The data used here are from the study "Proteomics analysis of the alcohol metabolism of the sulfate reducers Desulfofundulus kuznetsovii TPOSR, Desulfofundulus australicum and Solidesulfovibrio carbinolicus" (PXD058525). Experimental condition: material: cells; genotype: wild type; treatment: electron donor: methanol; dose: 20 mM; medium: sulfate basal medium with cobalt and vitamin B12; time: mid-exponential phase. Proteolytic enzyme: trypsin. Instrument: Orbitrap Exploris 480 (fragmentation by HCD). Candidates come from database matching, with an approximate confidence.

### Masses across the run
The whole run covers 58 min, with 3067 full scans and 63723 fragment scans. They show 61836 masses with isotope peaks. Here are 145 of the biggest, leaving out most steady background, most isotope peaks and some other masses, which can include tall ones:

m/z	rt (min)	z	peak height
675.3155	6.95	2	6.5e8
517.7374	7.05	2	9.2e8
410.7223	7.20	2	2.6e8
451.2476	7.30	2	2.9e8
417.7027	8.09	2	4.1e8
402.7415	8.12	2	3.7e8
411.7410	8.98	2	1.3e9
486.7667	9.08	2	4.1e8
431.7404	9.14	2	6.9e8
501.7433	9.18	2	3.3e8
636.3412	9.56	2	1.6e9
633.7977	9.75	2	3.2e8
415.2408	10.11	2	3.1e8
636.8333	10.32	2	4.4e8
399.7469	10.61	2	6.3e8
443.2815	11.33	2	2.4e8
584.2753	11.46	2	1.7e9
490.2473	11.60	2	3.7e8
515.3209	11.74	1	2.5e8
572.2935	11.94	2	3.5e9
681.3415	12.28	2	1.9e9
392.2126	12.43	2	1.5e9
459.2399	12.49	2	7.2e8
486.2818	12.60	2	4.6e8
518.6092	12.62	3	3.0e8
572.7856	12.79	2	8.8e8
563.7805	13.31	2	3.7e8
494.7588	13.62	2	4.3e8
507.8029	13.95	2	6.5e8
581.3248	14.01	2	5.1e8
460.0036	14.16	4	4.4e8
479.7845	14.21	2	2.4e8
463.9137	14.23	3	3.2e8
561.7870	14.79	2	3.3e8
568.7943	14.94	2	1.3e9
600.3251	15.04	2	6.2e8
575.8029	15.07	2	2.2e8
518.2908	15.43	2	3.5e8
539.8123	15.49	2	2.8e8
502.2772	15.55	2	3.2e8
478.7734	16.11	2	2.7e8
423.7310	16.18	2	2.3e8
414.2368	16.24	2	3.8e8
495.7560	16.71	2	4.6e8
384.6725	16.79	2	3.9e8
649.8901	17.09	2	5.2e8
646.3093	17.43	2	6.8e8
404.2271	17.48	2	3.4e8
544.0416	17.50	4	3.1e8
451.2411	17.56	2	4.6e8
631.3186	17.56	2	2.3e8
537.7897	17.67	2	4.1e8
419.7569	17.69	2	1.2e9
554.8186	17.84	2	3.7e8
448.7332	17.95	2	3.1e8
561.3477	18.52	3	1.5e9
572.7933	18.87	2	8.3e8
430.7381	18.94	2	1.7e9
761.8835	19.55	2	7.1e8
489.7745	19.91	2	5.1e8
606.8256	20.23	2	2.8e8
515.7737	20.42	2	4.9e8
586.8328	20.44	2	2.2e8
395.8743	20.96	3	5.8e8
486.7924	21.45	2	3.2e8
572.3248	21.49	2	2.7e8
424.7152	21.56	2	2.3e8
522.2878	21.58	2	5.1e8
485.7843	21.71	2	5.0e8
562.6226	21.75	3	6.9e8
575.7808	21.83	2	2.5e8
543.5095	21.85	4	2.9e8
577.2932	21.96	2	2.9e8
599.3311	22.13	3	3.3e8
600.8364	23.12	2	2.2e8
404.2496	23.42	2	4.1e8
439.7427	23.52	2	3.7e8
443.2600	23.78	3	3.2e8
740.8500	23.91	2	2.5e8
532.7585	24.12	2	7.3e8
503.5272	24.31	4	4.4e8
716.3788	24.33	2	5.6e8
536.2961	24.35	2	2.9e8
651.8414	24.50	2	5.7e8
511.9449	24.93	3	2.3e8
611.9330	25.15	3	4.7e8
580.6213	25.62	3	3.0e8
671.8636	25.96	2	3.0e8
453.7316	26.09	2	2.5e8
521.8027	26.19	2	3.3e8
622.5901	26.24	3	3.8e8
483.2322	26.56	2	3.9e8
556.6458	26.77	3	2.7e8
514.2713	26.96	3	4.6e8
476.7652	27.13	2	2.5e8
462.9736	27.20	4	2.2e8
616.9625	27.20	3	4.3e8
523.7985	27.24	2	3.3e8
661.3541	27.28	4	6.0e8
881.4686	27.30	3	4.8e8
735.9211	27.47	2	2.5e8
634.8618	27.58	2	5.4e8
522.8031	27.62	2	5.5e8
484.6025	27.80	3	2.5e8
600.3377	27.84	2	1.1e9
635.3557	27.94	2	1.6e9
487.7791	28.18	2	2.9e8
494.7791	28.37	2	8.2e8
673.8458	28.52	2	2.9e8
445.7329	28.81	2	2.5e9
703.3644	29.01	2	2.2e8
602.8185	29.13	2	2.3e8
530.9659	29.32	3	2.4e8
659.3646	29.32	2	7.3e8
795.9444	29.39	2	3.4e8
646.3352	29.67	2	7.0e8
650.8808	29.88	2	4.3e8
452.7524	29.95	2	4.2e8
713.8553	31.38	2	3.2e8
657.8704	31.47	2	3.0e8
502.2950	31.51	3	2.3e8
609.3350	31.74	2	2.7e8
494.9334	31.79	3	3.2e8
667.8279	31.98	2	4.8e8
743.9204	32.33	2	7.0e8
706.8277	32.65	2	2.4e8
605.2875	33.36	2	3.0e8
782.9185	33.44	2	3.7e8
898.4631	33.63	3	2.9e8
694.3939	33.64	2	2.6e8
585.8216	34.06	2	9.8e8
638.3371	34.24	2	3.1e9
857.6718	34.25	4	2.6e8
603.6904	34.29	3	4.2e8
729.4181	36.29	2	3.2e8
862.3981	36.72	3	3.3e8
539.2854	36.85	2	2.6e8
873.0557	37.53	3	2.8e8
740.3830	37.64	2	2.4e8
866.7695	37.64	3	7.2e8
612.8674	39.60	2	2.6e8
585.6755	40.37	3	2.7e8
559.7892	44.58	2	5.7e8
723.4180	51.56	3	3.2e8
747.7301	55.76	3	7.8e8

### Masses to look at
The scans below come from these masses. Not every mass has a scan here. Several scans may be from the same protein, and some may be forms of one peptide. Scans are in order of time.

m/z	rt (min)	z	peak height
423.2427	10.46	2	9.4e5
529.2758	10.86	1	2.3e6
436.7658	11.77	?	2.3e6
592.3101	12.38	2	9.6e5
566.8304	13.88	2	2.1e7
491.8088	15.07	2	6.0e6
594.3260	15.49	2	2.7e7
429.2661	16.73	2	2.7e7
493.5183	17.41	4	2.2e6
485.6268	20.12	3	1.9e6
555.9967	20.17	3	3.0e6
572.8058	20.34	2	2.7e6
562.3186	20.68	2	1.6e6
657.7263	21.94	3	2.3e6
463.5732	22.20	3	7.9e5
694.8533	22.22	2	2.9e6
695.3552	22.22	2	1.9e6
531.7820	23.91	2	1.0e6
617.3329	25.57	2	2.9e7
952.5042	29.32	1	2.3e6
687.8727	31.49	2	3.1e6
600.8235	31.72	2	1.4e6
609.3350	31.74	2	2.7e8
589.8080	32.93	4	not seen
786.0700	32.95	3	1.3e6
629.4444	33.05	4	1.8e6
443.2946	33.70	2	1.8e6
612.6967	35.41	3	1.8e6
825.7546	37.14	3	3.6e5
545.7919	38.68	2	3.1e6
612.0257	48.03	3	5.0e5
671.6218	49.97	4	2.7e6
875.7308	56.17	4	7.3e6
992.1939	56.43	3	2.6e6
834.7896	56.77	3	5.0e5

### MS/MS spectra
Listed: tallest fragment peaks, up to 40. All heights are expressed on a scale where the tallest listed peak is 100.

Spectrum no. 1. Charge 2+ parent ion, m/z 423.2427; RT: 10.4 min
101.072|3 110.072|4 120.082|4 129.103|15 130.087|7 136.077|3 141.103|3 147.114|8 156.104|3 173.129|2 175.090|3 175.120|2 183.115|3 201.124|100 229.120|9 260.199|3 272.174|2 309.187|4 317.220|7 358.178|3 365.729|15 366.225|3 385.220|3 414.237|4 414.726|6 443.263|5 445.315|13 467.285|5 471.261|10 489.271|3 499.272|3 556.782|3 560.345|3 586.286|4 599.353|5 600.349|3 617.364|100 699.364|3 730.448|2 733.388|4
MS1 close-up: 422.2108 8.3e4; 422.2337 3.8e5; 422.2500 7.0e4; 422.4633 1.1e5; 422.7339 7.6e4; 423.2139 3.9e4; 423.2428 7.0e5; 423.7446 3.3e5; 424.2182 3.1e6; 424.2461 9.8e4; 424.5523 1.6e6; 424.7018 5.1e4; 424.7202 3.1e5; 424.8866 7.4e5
Proposed sequence: DIGDKGLK - firm, 99%
Ion assignments: y1-H2O (129.10); y1-NH3 (130.09); y1 (147.11); a2 (201.12); b2 (229.12); y2 (260.20); y6^2 (309.19); y3 (317.22); y7^2 (365.73); p-H2O^2 (414.24); p-NH3^2 (414.73); y4 (445.32); y5 (560.35); b6 (586.29); y6-H2O (599.35); y6 (617.36); b7 (699.36); y7 (730.45)

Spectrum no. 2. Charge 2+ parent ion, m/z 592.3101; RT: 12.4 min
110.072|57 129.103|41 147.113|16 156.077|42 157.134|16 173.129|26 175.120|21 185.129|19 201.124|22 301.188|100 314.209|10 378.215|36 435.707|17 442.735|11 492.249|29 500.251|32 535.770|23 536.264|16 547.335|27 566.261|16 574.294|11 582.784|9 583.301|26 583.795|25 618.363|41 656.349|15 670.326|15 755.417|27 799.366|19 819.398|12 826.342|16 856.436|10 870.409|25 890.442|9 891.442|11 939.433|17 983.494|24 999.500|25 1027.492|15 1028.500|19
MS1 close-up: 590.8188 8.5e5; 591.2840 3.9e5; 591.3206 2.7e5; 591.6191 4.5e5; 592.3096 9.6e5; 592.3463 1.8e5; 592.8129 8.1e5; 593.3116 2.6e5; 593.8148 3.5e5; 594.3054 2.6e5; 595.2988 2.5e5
Proposed sequence: LADEHASALTR - firm, 99%
Ion assignments: imm H (110.07); a2 (157.13); y1 (175.12); b2 (185.13); y7^2 (378.22); y8^2 (442.74); y9^2 (500.25); y10^2 (535.77); b5 (566.26); p-H2O^2 (583.30); p-NH3^2 (583.80); y6 (618.36); y7 (755.42); b9-H2O (890.44); b9-H2O isotope (891.44); y9 (999.50)

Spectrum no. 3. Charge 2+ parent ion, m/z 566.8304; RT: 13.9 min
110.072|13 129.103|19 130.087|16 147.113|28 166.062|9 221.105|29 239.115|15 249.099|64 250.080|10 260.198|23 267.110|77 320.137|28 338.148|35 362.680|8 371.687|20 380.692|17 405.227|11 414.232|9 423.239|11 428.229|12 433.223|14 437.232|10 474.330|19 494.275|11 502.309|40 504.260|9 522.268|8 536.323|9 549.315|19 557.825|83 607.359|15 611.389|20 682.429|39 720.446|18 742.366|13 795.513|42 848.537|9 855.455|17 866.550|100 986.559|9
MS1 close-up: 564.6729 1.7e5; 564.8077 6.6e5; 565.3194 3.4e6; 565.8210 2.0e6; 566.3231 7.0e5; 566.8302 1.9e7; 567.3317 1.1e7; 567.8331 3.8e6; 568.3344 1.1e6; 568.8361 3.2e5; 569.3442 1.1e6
Proposed sequence: EHALAHTLLK - firm, 99%
Ion assignments: imm H (110.07); y1-H2O (129.10); y1-NH3 (130.09); y1 (147.11); a2 (239.12); b2-H2O (249.10); y2 (260.20); b2 (267.11); b3-H2O (320.14); b3 (338.15); b7-H2O^2 (371.69); b7^2 (380.69); internal LAHT (423.24); b8-H2O^2 (428.23); b4-H2O (433.22); b8^2 (437.23); y4 (474.33); a5 (494.28); y9^2 (502.31); b5-H2O (504.26); b5 (522.27); p-H2O^2 (557.83); y5 (611.39); y6 (682.43); b7-H2O (742.37); y7 (795.51); y8-H2O (848.54); b8-H2O (855.46); y8 (866.55)

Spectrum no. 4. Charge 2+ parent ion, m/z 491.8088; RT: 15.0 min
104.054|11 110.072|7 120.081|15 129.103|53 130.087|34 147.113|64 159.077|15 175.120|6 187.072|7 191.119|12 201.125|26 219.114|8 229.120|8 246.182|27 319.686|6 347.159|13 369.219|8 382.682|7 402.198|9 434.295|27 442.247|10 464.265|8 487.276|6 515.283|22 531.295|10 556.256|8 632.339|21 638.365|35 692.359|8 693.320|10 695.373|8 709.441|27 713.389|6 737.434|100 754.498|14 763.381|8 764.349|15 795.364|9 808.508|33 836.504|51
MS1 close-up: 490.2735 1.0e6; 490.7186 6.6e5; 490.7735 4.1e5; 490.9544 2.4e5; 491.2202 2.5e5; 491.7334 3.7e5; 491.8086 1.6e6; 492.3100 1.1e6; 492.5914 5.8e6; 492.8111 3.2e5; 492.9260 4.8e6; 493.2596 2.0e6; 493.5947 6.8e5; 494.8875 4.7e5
Proposed sequence: DLGRPVVVK - firm, 99%
Ion assignments: y1-H2O (129.10); y1-NH3 (130.09); y1 (147.11); a2 (201.13); b2 (229.12); y2 (246.18); b6^2 (319.69); b7^2 (369.22); y8^2 (434.30); b4 (442.25); b6 (638.37); a7 (709.44); b7 (737.43); y7 (754.50); a8 (808.51); b8 (836.50)

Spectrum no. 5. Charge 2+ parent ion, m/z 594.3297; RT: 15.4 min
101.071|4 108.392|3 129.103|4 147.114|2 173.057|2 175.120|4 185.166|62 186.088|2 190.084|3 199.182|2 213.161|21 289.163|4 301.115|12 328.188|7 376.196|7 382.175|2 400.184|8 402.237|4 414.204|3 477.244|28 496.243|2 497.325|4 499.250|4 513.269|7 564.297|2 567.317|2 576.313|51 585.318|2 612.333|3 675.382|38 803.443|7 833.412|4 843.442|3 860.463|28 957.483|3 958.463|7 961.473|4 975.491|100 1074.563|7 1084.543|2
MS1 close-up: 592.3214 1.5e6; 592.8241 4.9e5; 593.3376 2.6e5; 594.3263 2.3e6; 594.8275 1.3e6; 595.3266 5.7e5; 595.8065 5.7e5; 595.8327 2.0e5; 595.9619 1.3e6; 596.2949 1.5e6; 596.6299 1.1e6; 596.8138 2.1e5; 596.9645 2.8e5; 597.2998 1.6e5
Proposed sequence: LVDGQVVTSGGR - firm, 99%
Ion assignments: imm Q (101.07); internal DG (173.06); y1 (175.12); a2 (185.17); internal GQ (186.09); b2 (213.16); y3 (289.16); internal DGQ (301.12); b3 (328.19); y4 (376.20); internal VDGQ (400.18); y5 (477.24); b5-NH3 (496.24); b5 (513.27); y6 (576.31); p-H2O^2 (585.32); b6 (612.33); y7 (675.38); y8 (803.44); y9-NH3 (843.44); y9 (860.46); y10-H2O (957.48); y10-NH3 (958.46); y10 (975.49); y11 (1074.56)

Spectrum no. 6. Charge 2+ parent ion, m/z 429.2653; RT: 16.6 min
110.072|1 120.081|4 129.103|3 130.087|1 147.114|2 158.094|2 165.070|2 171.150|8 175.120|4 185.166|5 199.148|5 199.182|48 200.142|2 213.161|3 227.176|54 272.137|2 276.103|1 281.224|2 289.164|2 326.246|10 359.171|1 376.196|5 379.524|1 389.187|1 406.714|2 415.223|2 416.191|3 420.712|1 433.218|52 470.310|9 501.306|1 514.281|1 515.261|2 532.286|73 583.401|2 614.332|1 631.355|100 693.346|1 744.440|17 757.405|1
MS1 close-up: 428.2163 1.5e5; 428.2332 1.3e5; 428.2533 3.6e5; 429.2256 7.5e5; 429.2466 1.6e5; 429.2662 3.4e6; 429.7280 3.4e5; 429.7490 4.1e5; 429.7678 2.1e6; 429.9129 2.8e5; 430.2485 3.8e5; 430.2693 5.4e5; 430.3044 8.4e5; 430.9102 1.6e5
Proposed sequence: ILVVGSGGR - firm, 99%
Ion assignments: y1-NH3 (158.09); y1 (175.12); internal LV-CO (185.17); a2 (199.18); internal LV (213.16); b2 (227.18); y3-NH3 (272.14); y3 (289.16); b3 (326.25); y4-NH3 (359.17); y4 (376.20); y5-NH3 (416.19); y5 (433.22); y6-H2O (514.28); y6-NH3 (515.26); y6 (532.29); y7-NH3 (614.33); y7 (631.36); y8 (744.44)

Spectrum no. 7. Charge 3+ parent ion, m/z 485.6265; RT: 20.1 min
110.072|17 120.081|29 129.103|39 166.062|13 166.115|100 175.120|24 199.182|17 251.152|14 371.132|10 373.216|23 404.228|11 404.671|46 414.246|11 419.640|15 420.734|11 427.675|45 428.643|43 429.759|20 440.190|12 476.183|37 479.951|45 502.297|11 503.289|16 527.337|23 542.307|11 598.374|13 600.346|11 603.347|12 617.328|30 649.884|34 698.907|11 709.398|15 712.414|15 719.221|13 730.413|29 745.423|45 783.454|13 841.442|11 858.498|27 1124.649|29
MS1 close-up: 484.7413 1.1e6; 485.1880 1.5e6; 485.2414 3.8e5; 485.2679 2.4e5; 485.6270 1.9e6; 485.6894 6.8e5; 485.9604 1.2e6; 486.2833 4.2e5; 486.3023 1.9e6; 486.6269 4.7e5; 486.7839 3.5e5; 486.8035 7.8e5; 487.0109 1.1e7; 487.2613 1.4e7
Proposed sequence: RVSAIAQGIIDRR - firm, 99%
Ion assignments: b2-NH3^2 (120.08); y2^2 (166.12); y1 (175.12); b4 (414.25); y7-NH3^2 (420.73); p-NH3^3 (479.95); b5 (527.34); y4-NH3 (542.31); b6 (598.37); y11^2 (600.35); y12^2 (649.88); b7-NH3 (709.40); y6-NH3 (712.41); b8 (783.45); b11 (1124.65)

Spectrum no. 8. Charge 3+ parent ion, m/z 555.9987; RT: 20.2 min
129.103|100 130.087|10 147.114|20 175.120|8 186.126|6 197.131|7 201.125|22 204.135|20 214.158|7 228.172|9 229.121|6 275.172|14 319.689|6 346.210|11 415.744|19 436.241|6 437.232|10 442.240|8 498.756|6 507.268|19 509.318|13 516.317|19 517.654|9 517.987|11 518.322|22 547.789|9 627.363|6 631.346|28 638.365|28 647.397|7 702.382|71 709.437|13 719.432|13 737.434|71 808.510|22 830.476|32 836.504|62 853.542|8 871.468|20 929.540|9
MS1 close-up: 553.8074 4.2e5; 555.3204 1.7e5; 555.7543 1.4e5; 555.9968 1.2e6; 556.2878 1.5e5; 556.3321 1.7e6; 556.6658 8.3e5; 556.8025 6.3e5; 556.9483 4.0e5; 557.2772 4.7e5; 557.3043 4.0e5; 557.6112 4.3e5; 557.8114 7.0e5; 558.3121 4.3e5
Compared with scan 4, this peptide measures about 683.37 Da heavier. Recurring here: that scan's b2, b4, b6, b6^2, b7, b8 and y1. Shifted by that mass: scan 4's y2 to 929.54 (y10 here).
Proposed sequence: DLGRPVVVKADGLAAGK - firm, 99%
Ion assignments: y1-H2O (129.10); y1-NH3 (130.09); y1 (147.11); y2-H2O (186.13); internal PV (197.13); a2 (201.13); y2 (204.14); internal VK (228.17); b2 (229.12); y3 (275.17); b6^2 (319.69); y4 (346.21); y9^2 (415.74); b4 (442.24); b10-H2O^2 (509.32); y6 (516.32); y16^3 (517.65); y16^3 isotope (517.99); b10^2 (518.32); y7 (631.35); b6 (638.37); y8 (702.38); a7 (709.44); y15^2 (719.43); b7 (737.43); a8 (808.51); y9 (830.48); b8 (836.50); y10 (929.54)

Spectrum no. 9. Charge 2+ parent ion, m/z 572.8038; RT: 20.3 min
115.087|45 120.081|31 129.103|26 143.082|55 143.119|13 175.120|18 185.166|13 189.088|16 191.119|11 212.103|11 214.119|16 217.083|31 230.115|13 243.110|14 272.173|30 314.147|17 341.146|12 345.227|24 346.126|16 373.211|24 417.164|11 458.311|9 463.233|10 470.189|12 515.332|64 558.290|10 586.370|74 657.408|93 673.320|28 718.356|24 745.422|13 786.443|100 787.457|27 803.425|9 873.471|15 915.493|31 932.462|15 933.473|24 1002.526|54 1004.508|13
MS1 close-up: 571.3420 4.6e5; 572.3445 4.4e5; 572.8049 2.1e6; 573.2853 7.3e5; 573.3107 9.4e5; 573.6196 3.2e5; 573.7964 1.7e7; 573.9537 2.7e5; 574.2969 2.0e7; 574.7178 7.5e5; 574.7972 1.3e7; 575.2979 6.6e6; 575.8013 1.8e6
Proposed sequence: AASEEAAGLGLR - firm, 99%
Ion assignments: a2 (115.09); b2 (143.08); y1 (175.12); internal SE-CO (189.09); b3-H2O (212.10); internal SE (217.08); b3 (230.12); b4-H2O (341.15); y3 (345.23); internal SEE (346.13); internal ASEE (417.16); y4 (458.31); b5-H2O (470.19); y5 (515.33); y6 (586.37); y7 (657.41); y8 (786.44); y9 (915.49); y10 (1002.53)

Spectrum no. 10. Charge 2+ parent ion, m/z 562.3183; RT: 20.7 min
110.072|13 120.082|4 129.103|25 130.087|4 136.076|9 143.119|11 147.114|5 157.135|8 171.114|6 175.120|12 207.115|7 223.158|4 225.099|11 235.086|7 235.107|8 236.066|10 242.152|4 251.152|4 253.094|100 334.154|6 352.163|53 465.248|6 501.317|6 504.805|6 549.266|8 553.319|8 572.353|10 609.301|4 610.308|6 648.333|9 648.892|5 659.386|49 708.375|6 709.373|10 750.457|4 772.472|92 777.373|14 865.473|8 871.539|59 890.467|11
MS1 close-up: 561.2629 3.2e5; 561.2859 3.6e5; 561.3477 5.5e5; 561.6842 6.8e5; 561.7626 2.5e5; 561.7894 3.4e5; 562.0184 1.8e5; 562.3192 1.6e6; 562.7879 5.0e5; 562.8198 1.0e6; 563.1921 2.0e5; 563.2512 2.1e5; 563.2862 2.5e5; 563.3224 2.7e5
Proposed sequence: DHVLSAALAAR - firm, 99%
Ion assignments: imm H (110.07); y1 (175.12); a2 (225.10); b2-H2O (235.09); b2 (253.09); b3-H2O (334.15); b3 (352.16); b4 (465.25); y5 (501.32); y10^2 (504.81); y6 (572.35); y7 (659.39); y8 (772.47); y9 (871.54)

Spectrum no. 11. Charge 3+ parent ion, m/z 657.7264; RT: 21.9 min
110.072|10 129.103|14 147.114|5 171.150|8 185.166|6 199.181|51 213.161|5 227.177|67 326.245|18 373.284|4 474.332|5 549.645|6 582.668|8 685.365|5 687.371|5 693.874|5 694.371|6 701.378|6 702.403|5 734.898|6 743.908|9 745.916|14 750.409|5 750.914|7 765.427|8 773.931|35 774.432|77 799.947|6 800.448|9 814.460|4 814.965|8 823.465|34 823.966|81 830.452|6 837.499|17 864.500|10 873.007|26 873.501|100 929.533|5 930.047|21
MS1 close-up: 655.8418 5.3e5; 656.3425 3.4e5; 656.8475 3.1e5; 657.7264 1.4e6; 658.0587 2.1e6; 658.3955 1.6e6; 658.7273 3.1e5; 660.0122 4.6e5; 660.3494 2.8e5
Relative to scan 3, the neutral mass is about 838.51 Da heavier. The peaks in common include scan 3's y1 and y4. Moved by the same mass, divided by the ion's charge: that scan's b7^2 to 799.95 (b16^2 here).
Proposed sequence: ILVVGSGGREHALAHTLLK - good, 90%
Ion assignments: imm H (110.07); y1-H2O (129.10); y1 (147.11); a2 (199.18); b2 (227.18); b3 (326.25); y3 (373.28); y4 (474.33); y15^2 (773.93); b16^2 (799.95); b16^2 isotope (800.45); y16-H2O^2 (814.46); y16-H2O^2 isotope (814.97); y16^2 (823.47); y17^2 (873.01)

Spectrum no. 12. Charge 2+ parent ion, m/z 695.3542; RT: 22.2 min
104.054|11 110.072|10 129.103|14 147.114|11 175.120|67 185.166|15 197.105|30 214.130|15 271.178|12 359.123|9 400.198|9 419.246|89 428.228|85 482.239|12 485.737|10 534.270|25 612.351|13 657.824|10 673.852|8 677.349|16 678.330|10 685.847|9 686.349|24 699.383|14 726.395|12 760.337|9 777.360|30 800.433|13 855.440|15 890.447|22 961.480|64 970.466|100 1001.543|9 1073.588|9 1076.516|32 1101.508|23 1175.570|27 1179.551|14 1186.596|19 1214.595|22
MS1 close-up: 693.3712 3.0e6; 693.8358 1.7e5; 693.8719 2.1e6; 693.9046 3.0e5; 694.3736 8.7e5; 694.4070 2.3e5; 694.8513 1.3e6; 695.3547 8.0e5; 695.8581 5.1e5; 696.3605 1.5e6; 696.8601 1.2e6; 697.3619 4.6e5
Proposed sequence: GRVDAINEDMLR via the M+1 peak - firm, 99%
Ion assignments: imm M (104.05); y1 (175.12); b2-NH3 (197.11); b2 (214.13); y2-NH3 (271.18); internal NED (359.12); y3 (419.25); b4 (428.23); b5-NH3 (482.24); b9^2 (485.74); y4 (534.27); b6 (612.35); y11-NH3^2 (657.82); p-H2O^2 (685.85); p-NH3^2 (686.35); b7 (726.40); y6-NH3 (760.34); y6 (777.36); b8 (855.44); y7 (890.45); y8 (961.48); b9 (970.47); y9 (1076.52); b10 (1101.51); y10 (1175.57); a11 (1186.60); b11 (1214.60)

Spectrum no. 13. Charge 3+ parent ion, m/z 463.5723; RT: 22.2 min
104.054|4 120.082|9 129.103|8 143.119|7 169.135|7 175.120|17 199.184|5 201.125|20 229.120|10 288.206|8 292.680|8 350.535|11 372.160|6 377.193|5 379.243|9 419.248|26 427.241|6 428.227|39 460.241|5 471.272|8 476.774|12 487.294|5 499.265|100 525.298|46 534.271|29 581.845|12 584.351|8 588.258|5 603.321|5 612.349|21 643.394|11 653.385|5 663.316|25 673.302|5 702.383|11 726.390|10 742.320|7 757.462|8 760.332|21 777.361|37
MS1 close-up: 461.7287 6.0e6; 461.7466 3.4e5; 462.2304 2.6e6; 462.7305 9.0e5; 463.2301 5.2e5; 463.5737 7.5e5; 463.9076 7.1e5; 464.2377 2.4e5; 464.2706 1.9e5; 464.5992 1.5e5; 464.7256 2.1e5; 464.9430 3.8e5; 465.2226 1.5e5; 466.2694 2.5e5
Proposed sequence: GRVDAINEDMLR - firm, 99%
Ion assignments: imm M (104.05); y1 (175.12); y2 (288.21); y3 (419.25); b4 (428.23); a5 (471.27); b5 (499.27); y4 (534.27); a6 (584.35); b6 (612.35); y5 (663.32); b7 (726.39); y6-NH3 (760.33); y6 (777.36)

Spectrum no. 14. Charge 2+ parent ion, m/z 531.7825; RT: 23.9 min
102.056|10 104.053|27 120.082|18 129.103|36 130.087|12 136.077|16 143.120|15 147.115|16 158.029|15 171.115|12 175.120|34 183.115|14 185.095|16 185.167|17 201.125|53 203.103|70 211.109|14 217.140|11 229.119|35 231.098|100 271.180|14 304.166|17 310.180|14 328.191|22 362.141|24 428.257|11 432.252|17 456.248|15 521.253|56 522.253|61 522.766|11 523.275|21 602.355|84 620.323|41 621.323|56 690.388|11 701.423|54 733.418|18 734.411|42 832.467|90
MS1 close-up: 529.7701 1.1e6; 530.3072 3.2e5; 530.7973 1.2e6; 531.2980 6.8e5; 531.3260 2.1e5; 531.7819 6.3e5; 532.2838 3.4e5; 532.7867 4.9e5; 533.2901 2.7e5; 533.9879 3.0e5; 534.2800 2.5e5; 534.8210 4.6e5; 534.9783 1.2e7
Proposed sequence: TEMVGLDAVK - firm, 99%
Ion assignments: imm E (102.06); imm M (104.05); y1-H2O (129.10); y1-NH3 (130.09); internal GL-CO (143.12); y1 (147.12); internal GL (171.12); internal LD-CO (201.13); a2 (203.10); internal LD (229.12); b2 (231.10); b3 (362.14); y4 (432.25); p-NH3^2 (523.28); y6 (602.36); y7 (701.42); y8 (832.47)

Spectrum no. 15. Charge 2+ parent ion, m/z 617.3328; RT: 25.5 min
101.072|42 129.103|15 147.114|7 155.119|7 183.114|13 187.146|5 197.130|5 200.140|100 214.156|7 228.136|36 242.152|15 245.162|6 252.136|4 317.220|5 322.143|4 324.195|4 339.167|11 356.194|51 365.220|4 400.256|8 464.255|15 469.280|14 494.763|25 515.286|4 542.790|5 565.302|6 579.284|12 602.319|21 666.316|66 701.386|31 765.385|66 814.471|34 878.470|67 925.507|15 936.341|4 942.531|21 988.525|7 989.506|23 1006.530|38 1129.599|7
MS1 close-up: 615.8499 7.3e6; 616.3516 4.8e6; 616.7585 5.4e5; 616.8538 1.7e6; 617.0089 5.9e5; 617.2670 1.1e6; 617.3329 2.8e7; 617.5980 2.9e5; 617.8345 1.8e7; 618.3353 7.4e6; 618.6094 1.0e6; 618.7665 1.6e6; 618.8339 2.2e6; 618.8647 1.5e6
Proposed sequence: NLQLVSDM(ox)GLK - firm, 99%
Ion assignments: imm Q (101.07); y1-H2O (129.10); y1 (147.11); a2 (200.14); internal LQ-CO (214.16); b2 (228.14); internal LQ (242.15); y3 (317.22); b3-NH3 (339.17); b3 (356.19); y4-CH4SO (400.26); y4 (464.26); b4 (469.28); y9-H2O^2 (494.76); y5-CH4SO (515.29); y5 (579.28); y6-CH4SO (602.32); y6 (666.32); y7-CH4SO (701.39); y7 (765.39); y8-CH4SO (814.47); y8 (878.47); y9-CH4SO (942.53); y9-H2O (988.53); y9-NH3 (989.51); y9 (1006.53)

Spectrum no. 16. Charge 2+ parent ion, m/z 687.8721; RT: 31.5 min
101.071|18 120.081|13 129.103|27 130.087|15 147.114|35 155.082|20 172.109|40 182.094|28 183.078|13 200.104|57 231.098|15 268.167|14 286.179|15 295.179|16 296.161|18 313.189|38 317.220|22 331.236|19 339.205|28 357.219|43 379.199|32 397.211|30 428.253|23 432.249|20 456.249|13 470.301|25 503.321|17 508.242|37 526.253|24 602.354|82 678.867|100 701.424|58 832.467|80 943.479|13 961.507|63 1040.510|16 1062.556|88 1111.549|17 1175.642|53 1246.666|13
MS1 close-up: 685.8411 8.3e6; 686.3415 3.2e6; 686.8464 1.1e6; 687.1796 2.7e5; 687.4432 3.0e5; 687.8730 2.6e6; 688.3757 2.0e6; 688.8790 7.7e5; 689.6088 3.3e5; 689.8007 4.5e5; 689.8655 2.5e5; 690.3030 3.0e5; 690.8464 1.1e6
Against scan 14, the neutral mass is about 312.18 Da heavier. Shared peaks include that scan's y1, y4, y6, y7 and y8.
Proposed sequence: QALTEMVGLDAVK - firm, 99%
Ion assignments: a1 (101.07); y1-H2O (129.10); y1-NH3 (130.09); y1 (147.11); a2 (172.11); b2-H2O (182.09); b2-NH3 (183.08); b2 (200.10); internal TE (231.10); internal ALT-H2O (268.17); internal ALT (286.18); b3-H2O (295.18); b3-NH3 (296.16); b3 (313.19); y3 (317.22); b4-NH3 (397.21); y4 (432.25); b5-NH3 (526.25); y6 (602.35); p-H2O^2 (678.87); y7 (701.42); y8 (832.47); y9 (961.51); b10-H2O (1040.51); y10 (1062.56); b11-H2O (1111.55); y11 (1175.64)

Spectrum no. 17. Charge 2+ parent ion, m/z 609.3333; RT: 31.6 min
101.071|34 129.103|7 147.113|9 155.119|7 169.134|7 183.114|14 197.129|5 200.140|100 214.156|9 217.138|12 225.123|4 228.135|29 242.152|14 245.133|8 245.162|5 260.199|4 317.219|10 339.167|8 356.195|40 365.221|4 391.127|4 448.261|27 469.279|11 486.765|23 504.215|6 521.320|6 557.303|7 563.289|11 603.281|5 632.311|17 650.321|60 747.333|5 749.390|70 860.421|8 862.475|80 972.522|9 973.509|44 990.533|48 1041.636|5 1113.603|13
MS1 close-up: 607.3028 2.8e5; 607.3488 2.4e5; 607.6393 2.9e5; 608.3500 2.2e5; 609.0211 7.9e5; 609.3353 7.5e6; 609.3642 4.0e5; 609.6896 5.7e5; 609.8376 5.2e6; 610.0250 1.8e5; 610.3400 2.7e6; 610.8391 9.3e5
Against scan 15, this peptide measures about 16.00 Da lighter. Shared peaks include scan 15's b2, b3, b4, y1 and y3. Moved by the same mass: scan 15's y4 to 448.26, y5 to 563.29, y6 to 650.32, y7 to 749.39, y8 to 862.48.
Proposed sequence: NLQLVSDMGLK - firm, 99%
Ion assignments: imm Q (101.07); y1-H2O (129.10); y1 (147.11); a2 (200.14); internal LQ-CO (214.16); b2 (228.14); internal LQ (242.15); y2 (260.20); y3 (317.22); b3-NH3 (339.17); b3 (356.20); internal SDMG (391.13); y4 (448.26); b4 (469.28); y9-H2O^2 (486.77); y5 (563.29); y6-H2O (632.31); y6 (650.32); y7 (749.39); y8 (862.48); y9-H2O (972.52); y9-NH3 (973.51); y9 (990.53)

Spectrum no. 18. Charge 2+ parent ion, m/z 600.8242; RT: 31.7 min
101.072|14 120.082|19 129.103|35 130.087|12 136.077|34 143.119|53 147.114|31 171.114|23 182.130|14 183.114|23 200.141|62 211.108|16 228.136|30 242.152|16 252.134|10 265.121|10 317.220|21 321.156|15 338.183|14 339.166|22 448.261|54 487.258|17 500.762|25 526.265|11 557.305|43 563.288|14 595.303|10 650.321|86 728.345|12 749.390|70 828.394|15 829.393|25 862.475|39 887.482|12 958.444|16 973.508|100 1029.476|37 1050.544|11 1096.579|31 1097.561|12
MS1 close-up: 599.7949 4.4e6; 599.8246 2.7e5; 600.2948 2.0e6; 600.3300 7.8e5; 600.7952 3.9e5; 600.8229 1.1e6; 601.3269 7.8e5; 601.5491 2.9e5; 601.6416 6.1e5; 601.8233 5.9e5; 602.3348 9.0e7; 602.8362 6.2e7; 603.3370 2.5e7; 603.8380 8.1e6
Against scan 17, the neutral mass is about 17.02 Da lighter. Shared peaks include scan 17's b2, y1, y3, y4, y5, y6, y7 and y8. Shifted by that mass: scan 17's y9 to 973.51.
Proposed sequence: NLQ(-nh3)LVSDMGLK - fair, 70%
Ion assignments: y1-H2O (129.10); y1-NH3 (130.09); internal GL-CO (143.12); y1 (147.11); internal GL (171.11); a2 (200.14); b2-NH3 (211.11); b2 (228.14); y3 (317.22); b3-H2O (321.16); b3 (339.17); y4 (448.26); y9^2 (487.26); y5 (563.29); y6 (650.32); y7 (749.39); y8 (862.48); y9 (973.51)

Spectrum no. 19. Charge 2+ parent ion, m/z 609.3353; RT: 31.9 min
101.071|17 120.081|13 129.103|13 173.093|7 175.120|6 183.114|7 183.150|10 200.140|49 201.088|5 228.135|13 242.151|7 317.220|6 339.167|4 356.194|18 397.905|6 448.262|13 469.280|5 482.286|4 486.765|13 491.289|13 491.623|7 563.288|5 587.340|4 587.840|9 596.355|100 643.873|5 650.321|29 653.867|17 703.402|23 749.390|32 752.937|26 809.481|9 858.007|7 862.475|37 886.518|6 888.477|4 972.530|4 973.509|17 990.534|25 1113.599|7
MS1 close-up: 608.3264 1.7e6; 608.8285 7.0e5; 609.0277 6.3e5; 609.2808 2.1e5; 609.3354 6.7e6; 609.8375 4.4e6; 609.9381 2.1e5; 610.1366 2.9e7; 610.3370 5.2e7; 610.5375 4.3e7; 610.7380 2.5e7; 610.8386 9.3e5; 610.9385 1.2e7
Same precursor as scan 17 and at about the same time. Shared peaks include scan 17's b4, y3, y4, y5, y6, y7, y8 and y9.
Proposed sequence: NLQLVSDMGLK - firm, 99%
Ion assignments: imm Q (101.07); y1-H2O (129.10); a2 (200.14); b2 (228.14); internal LQ (242.15); y3 (317.22); b3-NH3 (339.17); b3 (356.19); y4 (448.26); b4 (469.28); y9-H2O^2 (486.77); y5 (563.29); y6 (650.32); y7 (749.39); y8 (862.48); y9-H2O (972.53); y9-NH3 (973.51); y9 (990.53)

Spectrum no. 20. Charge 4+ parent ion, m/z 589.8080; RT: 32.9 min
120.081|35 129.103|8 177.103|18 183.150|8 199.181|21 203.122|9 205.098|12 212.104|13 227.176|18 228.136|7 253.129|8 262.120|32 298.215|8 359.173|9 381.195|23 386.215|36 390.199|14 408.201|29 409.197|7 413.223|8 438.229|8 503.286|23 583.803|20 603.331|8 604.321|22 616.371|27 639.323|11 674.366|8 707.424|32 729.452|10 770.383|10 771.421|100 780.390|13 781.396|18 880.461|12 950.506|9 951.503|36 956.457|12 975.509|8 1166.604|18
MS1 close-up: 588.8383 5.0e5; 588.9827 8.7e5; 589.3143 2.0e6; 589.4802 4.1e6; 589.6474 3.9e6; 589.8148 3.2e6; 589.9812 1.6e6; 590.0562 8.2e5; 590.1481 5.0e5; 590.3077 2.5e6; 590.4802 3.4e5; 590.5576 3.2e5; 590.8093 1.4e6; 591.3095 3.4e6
Proposed sequence: GHAAAPVPNFVEPIWEEHLSR - good, 90%
Ion assignments: imm F (120.08); b6^2 (253.13); internal PNF (359.17); b5 (408.20); y9^2 (583.80); b7 (604.32); y10-H2O^2 (639.32); y6 (770.38); y7 (956.46); y9 (1166.60)
Probable co-eluting peptide: GFGFPALAM(ox)PR, charge 2, m/z 590.31; its peaks: b2 (205.10); b3 (262.12); y5 (603.33); y6 (674.37); y7 (771.42); y9 (975.51)

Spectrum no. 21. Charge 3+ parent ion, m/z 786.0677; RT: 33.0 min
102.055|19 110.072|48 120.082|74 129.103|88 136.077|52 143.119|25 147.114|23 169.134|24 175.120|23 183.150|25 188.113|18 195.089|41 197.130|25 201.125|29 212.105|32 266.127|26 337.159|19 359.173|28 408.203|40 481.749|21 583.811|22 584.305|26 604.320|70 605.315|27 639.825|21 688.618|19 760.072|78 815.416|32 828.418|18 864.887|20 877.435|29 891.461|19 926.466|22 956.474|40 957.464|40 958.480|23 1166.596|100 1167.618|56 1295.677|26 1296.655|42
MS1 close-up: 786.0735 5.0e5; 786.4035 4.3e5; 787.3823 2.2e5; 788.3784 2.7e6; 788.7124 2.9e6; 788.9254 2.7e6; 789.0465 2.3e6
The same neutral mass as scan 20, at another charge and at about the same time. Shared peaks include scan 20's b5, b7, y7, y9 and y9^2.
Proposed sequence: GHAAAPVPNFVEPIWEEHLSR - firm, 99%
Ion assignments: imm E (102.06); imm H (110.07); imm F (120.08); internal PV-CO (169.13); y1 (175.12); b2 (195.09); internal PV (197.13); internal LS (201.13); internal PN (212.11); b3 (266.13); b4 (337.16); internal PNF (359.17); b5 (408.20); b10^2 (481.75); y9^2 (583.81); b7 (604.32); y10-NH3^2 (639.83); b9 (815.42); y13^2 (828.42); y15^2 (926.47); y7 (956.47); y9 (1166.60)

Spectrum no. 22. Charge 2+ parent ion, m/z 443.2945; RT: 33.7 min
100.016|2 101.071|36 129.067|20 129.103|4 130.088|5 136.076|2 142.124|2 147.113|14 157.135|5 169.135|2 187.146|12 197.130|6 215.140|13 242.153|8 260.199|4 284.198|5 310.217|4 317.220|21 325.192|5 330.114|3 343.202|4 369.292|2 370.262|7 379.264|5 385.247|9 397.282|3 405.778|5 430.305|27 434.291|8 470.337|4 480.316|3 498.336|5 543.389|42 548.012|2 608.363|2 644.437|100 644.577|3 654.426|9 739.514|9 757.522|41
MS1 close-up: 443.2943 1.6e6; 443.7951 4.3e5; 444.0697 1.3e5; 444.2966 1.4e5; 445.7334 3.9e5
Proposed sequence: GALTLLGIK - firm, 99%
Ion assignments: a2 (101.07); b2 (129.07); y1-H2O (129.10); y1-NH3 (130.09); y1 (147.11); internal LT-CO (187.15); internal LT-H2O (197.13); internal LT (215.14); b3 (242.15); y2 (260.20); internal LLG (284.20); y3 (317.22); b4-H2O (325.19); b4 (343.20); y7-H2O^2 (370.26); y7^2 (379.26); internal TLLG (385.25); internal LLGI (397.28); y8-H2O^2 (405.78); y4 (430.31); p-H2O^2 (434.29); y5 (543.39); y6 (644.44); y7-H2O (739.51); y7 (757.52)

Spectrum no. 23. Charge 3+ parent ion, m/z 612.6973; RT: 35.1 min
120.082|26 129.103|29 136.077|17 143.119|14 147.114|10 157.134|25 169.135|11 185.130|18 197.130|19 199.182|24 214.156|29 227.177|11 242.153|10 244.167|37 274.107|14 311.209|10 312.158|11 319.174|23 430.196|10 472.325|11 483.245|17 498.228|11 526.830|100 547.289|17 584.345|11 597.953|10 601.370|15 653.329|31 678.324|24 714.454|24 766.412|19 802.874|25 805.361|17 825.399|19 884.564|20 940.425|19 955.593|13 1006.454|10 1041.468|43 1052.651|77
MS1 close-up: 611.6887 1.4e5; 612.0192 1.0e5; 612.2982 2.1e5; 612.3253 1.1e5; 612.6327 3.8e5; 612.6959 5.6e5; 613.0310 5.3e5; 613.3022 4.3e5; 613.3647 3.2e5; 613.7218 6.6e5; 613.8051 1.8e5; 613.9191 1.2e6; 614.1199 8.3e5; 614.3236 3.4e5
Proposed sequence: none found

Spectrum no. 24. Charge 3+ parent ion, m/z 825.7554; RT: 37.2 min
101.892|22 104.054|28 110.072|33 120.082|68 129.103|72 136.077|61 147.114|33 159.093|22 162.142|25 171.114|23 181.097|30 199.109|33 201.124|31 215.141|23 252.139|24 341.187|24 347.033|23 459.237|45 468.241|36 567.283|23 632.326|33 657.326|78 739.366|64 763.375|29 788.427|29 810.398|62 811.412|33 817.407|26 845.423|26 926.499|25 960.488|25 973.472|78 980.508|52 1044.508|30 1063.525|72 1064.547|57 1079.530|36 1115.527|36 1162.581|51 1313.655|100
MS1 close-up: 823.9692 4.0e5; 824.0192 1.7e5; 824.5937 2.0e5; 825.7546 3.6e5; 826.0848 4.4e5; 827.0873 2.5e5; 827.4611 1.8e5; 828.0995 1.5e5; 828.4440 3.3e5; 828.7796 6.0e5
Proposed sequence: AFAKDVMTAAGVPTAAYASFTDAAK - good, 90%
Ion assignments: imm M (104.05); imm F (120.08); y1-H2O (129.10); imm Y (136.08); y1 (147.11); internal PT-CO (171.11); internal PT-H2O (181.10); internal PT (199.11); y2-NH3 (201.12); internal PTAA (341.19); b9-H2O^2 (459.24); b9^2 (468.24); y13^2 (657.33); y7 (739.37); b7 (763.38); y8 (810.40); y9 (973.47); y10 (1044.51); b11 (1063.53); y11 (1115.53); b12 (1162.58); y13 (1313.66)

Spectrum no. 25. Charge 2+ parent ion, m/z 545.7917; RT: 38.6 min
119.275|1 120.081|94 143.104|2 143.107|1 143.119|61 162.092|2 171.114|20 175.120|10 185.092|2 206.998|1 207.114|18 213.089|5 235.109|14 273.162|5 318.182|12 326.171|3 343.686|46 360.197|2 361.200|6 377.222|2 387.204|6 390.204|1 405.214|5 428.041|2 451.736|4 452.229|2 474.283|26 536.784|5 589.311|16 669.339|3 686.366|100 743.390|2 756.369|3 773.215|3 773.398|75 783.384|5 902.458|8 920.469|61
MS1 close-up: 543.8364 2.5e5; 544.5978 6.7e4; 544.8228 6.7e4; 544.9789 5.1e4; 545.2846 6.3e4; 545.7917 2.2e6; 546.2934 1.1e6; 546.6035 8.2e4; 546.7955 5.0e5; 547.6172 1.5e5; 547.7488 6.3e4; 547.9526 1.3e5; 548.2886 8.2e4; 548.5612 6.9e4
Proposed sequence: GLFSPDIWR - firm, 99%
Ion assignments: imm F (120.08); a2 (143.12); b2 (171.11); y1 (175.12); internal SP (185.09); internal FS-CO (207.11); internal PD (213.09); internal FS (235.11); b3 (318.18); internal PDI (326.17); y5^2 (343.69); y2 (361.20); a4 (377.22); y6^2 (387.20); b4 (405.21); y7-H2O^2 (451.74); y7-NH3^2 (452.23); y3 (474.28); p-H2O^2 (536.78); y4 (589.31); y5-NH3 (669.34); y5 (686.37); y6-NH3 (756.37); y6 (773.40); y7-H2O (902.46); y7 (920.47)

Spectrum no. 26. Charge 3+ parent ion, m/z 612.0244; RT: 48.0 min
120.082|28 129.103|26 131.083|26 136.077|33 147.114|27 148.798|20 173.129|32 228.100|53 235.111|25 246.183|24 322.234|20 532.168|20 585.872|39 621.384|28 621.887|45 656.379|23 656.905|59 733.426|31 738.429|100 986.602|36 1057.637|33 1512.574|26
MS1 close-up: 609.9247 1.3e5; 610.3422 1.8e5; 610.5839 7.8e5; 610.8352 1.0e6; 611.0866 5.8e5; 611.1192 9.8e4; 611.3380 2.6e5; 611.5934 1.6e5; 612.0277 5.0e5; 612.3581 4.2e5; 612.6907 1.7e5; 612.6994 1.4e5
Proposed sequence: GTSLYAALAAIDRLTAVK - good, 90%
Ion assignments: y1-H2O (129.10); a2 (131.08); imm Y (136.08); y1 (147.11); b3-H2O (228.10); internal YA (235.11); y2 (246.18); y11^2 (585.87); y12^2 (621.38); y13^2 (656.91); y14^2 (738.43); y9 (986.60); y10 (1057.64)

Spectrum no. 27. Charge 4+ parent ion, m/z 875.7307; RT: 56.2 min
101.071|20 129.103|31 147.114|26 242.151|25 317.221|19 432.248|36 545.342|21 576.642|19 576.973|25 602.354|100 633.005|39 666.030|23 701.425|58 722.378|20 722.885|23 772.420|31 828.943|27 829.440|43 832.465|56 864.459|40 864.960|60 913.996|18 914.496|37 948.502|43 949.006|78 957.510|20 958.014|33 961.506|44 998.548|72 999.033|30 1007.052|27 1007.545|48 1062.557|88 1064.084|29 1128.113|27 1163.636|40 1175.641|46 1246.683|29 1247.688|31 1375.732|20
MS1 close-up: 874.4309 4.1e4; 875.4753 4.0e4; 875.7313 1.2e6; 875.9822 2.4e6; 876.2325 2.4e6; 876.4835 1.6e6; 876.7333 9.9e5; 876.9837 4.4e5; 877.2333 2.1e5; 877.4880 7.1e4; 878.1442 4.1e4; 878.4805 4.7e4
Compared with scan 16, the neutral mass is about 2125.16 Da heavier. Shared peaks include scan 16's y3, y4, y6, y7, y8, y9, y10 and y11.
Proposed sequence: AKVDKLLDDPYAGGVNAVSVLQALTEMVGLDAVK - firm, 99%
Ion assignments: imm Q (101.07); y1-H2O (129.10); y1 (147.11); internal LQ (242.15); y3 (317.22); y4 (432.25); b17^3 (576.64); b17^3 isotope (576.97); y6 (602.35); y7 (701.43); b14^2 (722.38); b14^2 isotope (722.89); b16^2 (828.94); b16^2 isotope (829.44); y8 (832.47); b17^2 (864.46); b17^2 isotope (864.96); b18^2 (914.00); b18^2 isotope (914.50); b19-H2O^2 (948.50); b19-H2O^2 isotope (949.01); b19^2 (957.51); b19^2 isotope (958.01); y9 (961.51); b20^2 (1007.05); b20^2 isotope (1007.55); y10 (1062.56); y11 (1175.64); y12 (1246.68); y12 isotope (1247.69)

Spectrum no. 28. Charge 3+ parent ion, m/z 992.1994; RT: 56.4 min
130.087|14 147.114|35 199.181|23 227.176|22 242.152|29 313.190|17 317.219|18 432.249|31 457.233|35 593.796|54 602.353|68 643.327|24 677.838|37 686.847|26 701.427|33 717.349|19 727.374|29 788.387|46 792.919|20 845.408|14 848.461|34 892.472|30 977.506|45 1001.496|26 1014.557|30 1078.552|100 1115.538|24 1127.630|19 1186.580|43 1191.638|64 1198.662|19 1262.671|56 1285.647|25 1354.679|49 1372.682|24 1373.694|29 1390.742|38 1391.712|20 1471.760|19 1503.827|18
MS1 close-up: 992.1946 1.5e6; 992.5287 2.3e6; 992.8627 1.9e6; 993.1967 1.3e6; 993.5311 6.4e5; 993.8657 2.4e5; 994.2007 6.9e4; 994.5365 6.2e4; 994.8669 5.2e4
Relative to scan 27, this peptide measures about 525.32 Da lighter. Recurring here: that scan's y1, y3, y4, y6 and y7.
Proposed sequence: LLDDPYAGGVNAVSVLQALTEM(ox)VGLDAVK - good, 90%
Ion assignments: y1-NH3 (130.09); y1 (147.11); a2 (199.18); b2 (227.18); internal LQ (242.15); internal LQA (313.19); y3 (317.22); y4 (432.25); b4 (457.23); y6 (602.35); y7 (701.43); b6 (717.35); b7 (788.39); b8 (845.41); y8 (848.46); y9 (977.51); b10 (1001.50); y10-CH4SO (1014.56); y10 (1078.55); b11 (1115.54); y11-CH4SO (1127.63); b12 (1186.58); y11 (1191.64); y12 (1262.67); b13 (1285.65); b14-H2O (1354.68); b14 (1372.68); y13-NH3 (1373.69); y13 (1390.74); b15 (1471.76); y14 (1503.83)

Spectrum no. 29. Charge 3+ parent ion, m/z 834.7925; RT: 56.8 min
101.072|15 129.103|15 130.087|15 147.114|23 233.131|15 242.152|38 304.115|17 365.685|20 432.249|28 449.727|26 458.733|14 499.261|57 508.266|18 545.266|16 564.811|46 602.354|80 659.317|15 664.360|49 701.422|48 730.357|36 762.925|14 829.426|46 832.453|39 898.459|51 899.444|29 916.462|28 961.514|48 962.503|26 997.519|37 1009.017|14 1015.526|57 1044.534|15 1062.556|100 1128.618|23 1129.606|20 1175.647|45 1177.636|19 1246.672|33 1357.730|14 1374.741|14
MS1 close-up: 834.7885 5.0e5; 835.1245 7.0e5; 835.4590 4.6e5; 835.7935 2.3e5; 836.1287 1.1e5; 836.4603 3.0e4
Compared with scan 27, this peptide measures about 997.54 Da lighter. Recurring here: that scan's y4, y6, y7, y8, y9, y10, y11 and y12.
Proposed sequence: PYAGGVNAVSVLQALTEMVGLDAVK - good, 90%
Ion assignments: imm Q (101.07); y1-H2O (129.10); y1-NH3 (130.09); y1 (147.11); a2 (233.13); internal LQ (242.15); y4 (432.25); y6 (602.35); b7 (659.32); y7 (701.42); b8 (730.36); b9 (829.43); y8 (832.45); b10-H2O (898.46); b10-NH3 (899.44); b10 (916.46); y9 (961.51); b11-H2O (997.52); b11 (1015.53); y10-H2O (1044.53); y10 (1062.56); b12 (1128.62); y11 (1175.65); y12 (1246.67); y13-NH3 (1357.73); y13 (1374.74)

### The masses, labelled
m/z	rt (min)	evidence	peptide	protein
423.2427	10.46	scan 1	DIGDKGLK	purD
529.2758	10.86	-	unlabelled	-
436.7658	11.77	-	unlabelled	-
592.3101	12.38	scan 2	LADEHASALTR	Radical SAM protein (A0A4P6HFZ2)
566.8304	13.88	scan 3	EHALAHTLLK	purD
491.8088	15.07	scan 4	DLGRPVVVK	purD
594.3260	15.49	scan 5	LVDGQVVTSGGR	purD
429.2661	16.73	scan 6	ILVVGSGGR	purD
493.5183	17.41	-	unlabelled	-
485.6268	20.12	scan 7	RVSAIAQGIIDRR	Uncharacterized protein (A0A4P6HTT8)
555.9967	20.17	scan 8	DLGRPVVVKADGLAAGK	purD
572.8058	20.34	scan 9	AASEEAAGLGLR	Radical SAM protein (A0A4P6HFZ2)
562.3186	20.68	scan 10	DHVLSAALAAR	Heterodisulfide reductase subunit B (A0A4P6HX43)
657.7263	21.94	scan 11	ILVVGSGGREHALAHTLLK	purD
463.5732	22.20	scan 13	GRVDAINEDMLR	Uncharacterized protein (A0A4P6HTT8)
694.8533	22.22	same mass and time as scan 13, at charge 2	GRVDAINEDMLR	Uncharacterized protein (A0A4P6HTT8)
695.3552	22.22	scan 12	GRVDAINEDMLR via the M+1 peak	Uncharacterized protein (A0A4P6HTT8)
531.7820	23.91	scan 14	TEMVGLDAVK	Heterodisulfide reductase subunit B (A0A4P6HX43)
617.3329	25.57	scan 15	NLQLVSDM(ox)GLK	Heterodisulfide reductase subunit B (A0A4P6HX43)
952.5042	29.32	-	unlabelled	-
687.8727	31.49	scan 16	QALTEMVGLDAVK	Heterodisulfide reductase subunit B (A0A4P6HX43)
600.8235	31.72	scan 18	NLQ(-nh3)LVSDMGLK (uncertain)	Heterodisulfide reductase subunit B (A0A4P6HX43), if the peptide is right
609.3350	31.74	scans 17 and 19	NLQLVSDMGLK	Heterodisulfide reductase subunit B (A0A4P6HX43)
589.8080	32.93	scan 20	GHAAAPVPNFVEPIWEEHLSR	Uncharacterized protein (A0A4P6HTT8)
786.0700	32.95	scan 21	GHAAAPVPNFVEPIWEEHLSR	Uncharacterized protein (A0A4P6HTT8)
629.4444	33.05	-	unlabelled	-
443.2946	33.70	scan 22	GALTLLGIK	Uncharacterized protein (A0A4P6HTT8)
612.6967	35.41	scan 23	unlabelled	-
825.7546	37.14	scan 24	AFAKDVMTAAGVPTAAYASFTDAAK	purD
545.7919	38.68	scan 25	GLFSPDIWR	Uncharacterized protein (A0A4P6HTT8)
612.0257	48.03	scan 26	GTSLYAALAAIDRLTAVK	Radical SAM protein (A0A4P6HFZ2)
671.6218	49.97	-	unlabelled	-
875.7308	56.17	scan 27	AKVDKLLDDPYAGGVNAVSVLQALTEMVGLDAVK	Heterodisulfide reductase subunit B (A0A4P6HX43)
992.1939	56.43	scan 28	LLDDPYAGGVNAVSVLQALTEM(ox)VGLDAVK	Heterodisulfide reductase subunit B (A0A4P6HX43)
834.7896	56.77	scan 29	PYAGGVNAVSVLQALTEMVGLDAVK	Heterodisulfide reductase subunit B (A0A4P6HX43)

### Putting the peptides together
- Scans 1, 3, 4, 5, 6, 8, 11 and 24: 8 peptides of Phosphoribosylamine--glycine ligase (purD, A0A4V0YQQ2, Solidesulfovibrio carbinolicus). These scans cover residues 3-21, 104-128, 135-151, 371-382 and 417-424 of its 428 residues.
- Scans 2, 9 and 26: 3 peptides of Radical SAM protein (C3Y92_01440, A0A4P6HFZ2, Solidesulfovibrio carbinolicus). These scans cover residues 94-104, 127-144 and 220-231 of its 337 residues.
- Scans 7, 12, 13, 20, 21, 22 and 25: 5 peptides of Uncharacterized protein (C3Y92_20275, A0A4P6HTT8, Solidesulfovibrio carbinolicus). These scans cover residues 261-273, 282-293, 394-423 and 463-471 of its 489 residues.
- Scans 10, 14, 15, 16, 17, 19, 27, 28 and 29: 7 peptides of Heterodisulfide reductase subunit B (C3Y92_00560, A0A4P6HX43, Solidesulfovibrio carbinolicus). These scans cover residues 53-74 and 101-134 of its 293 residues. Scan 18 may belong here too.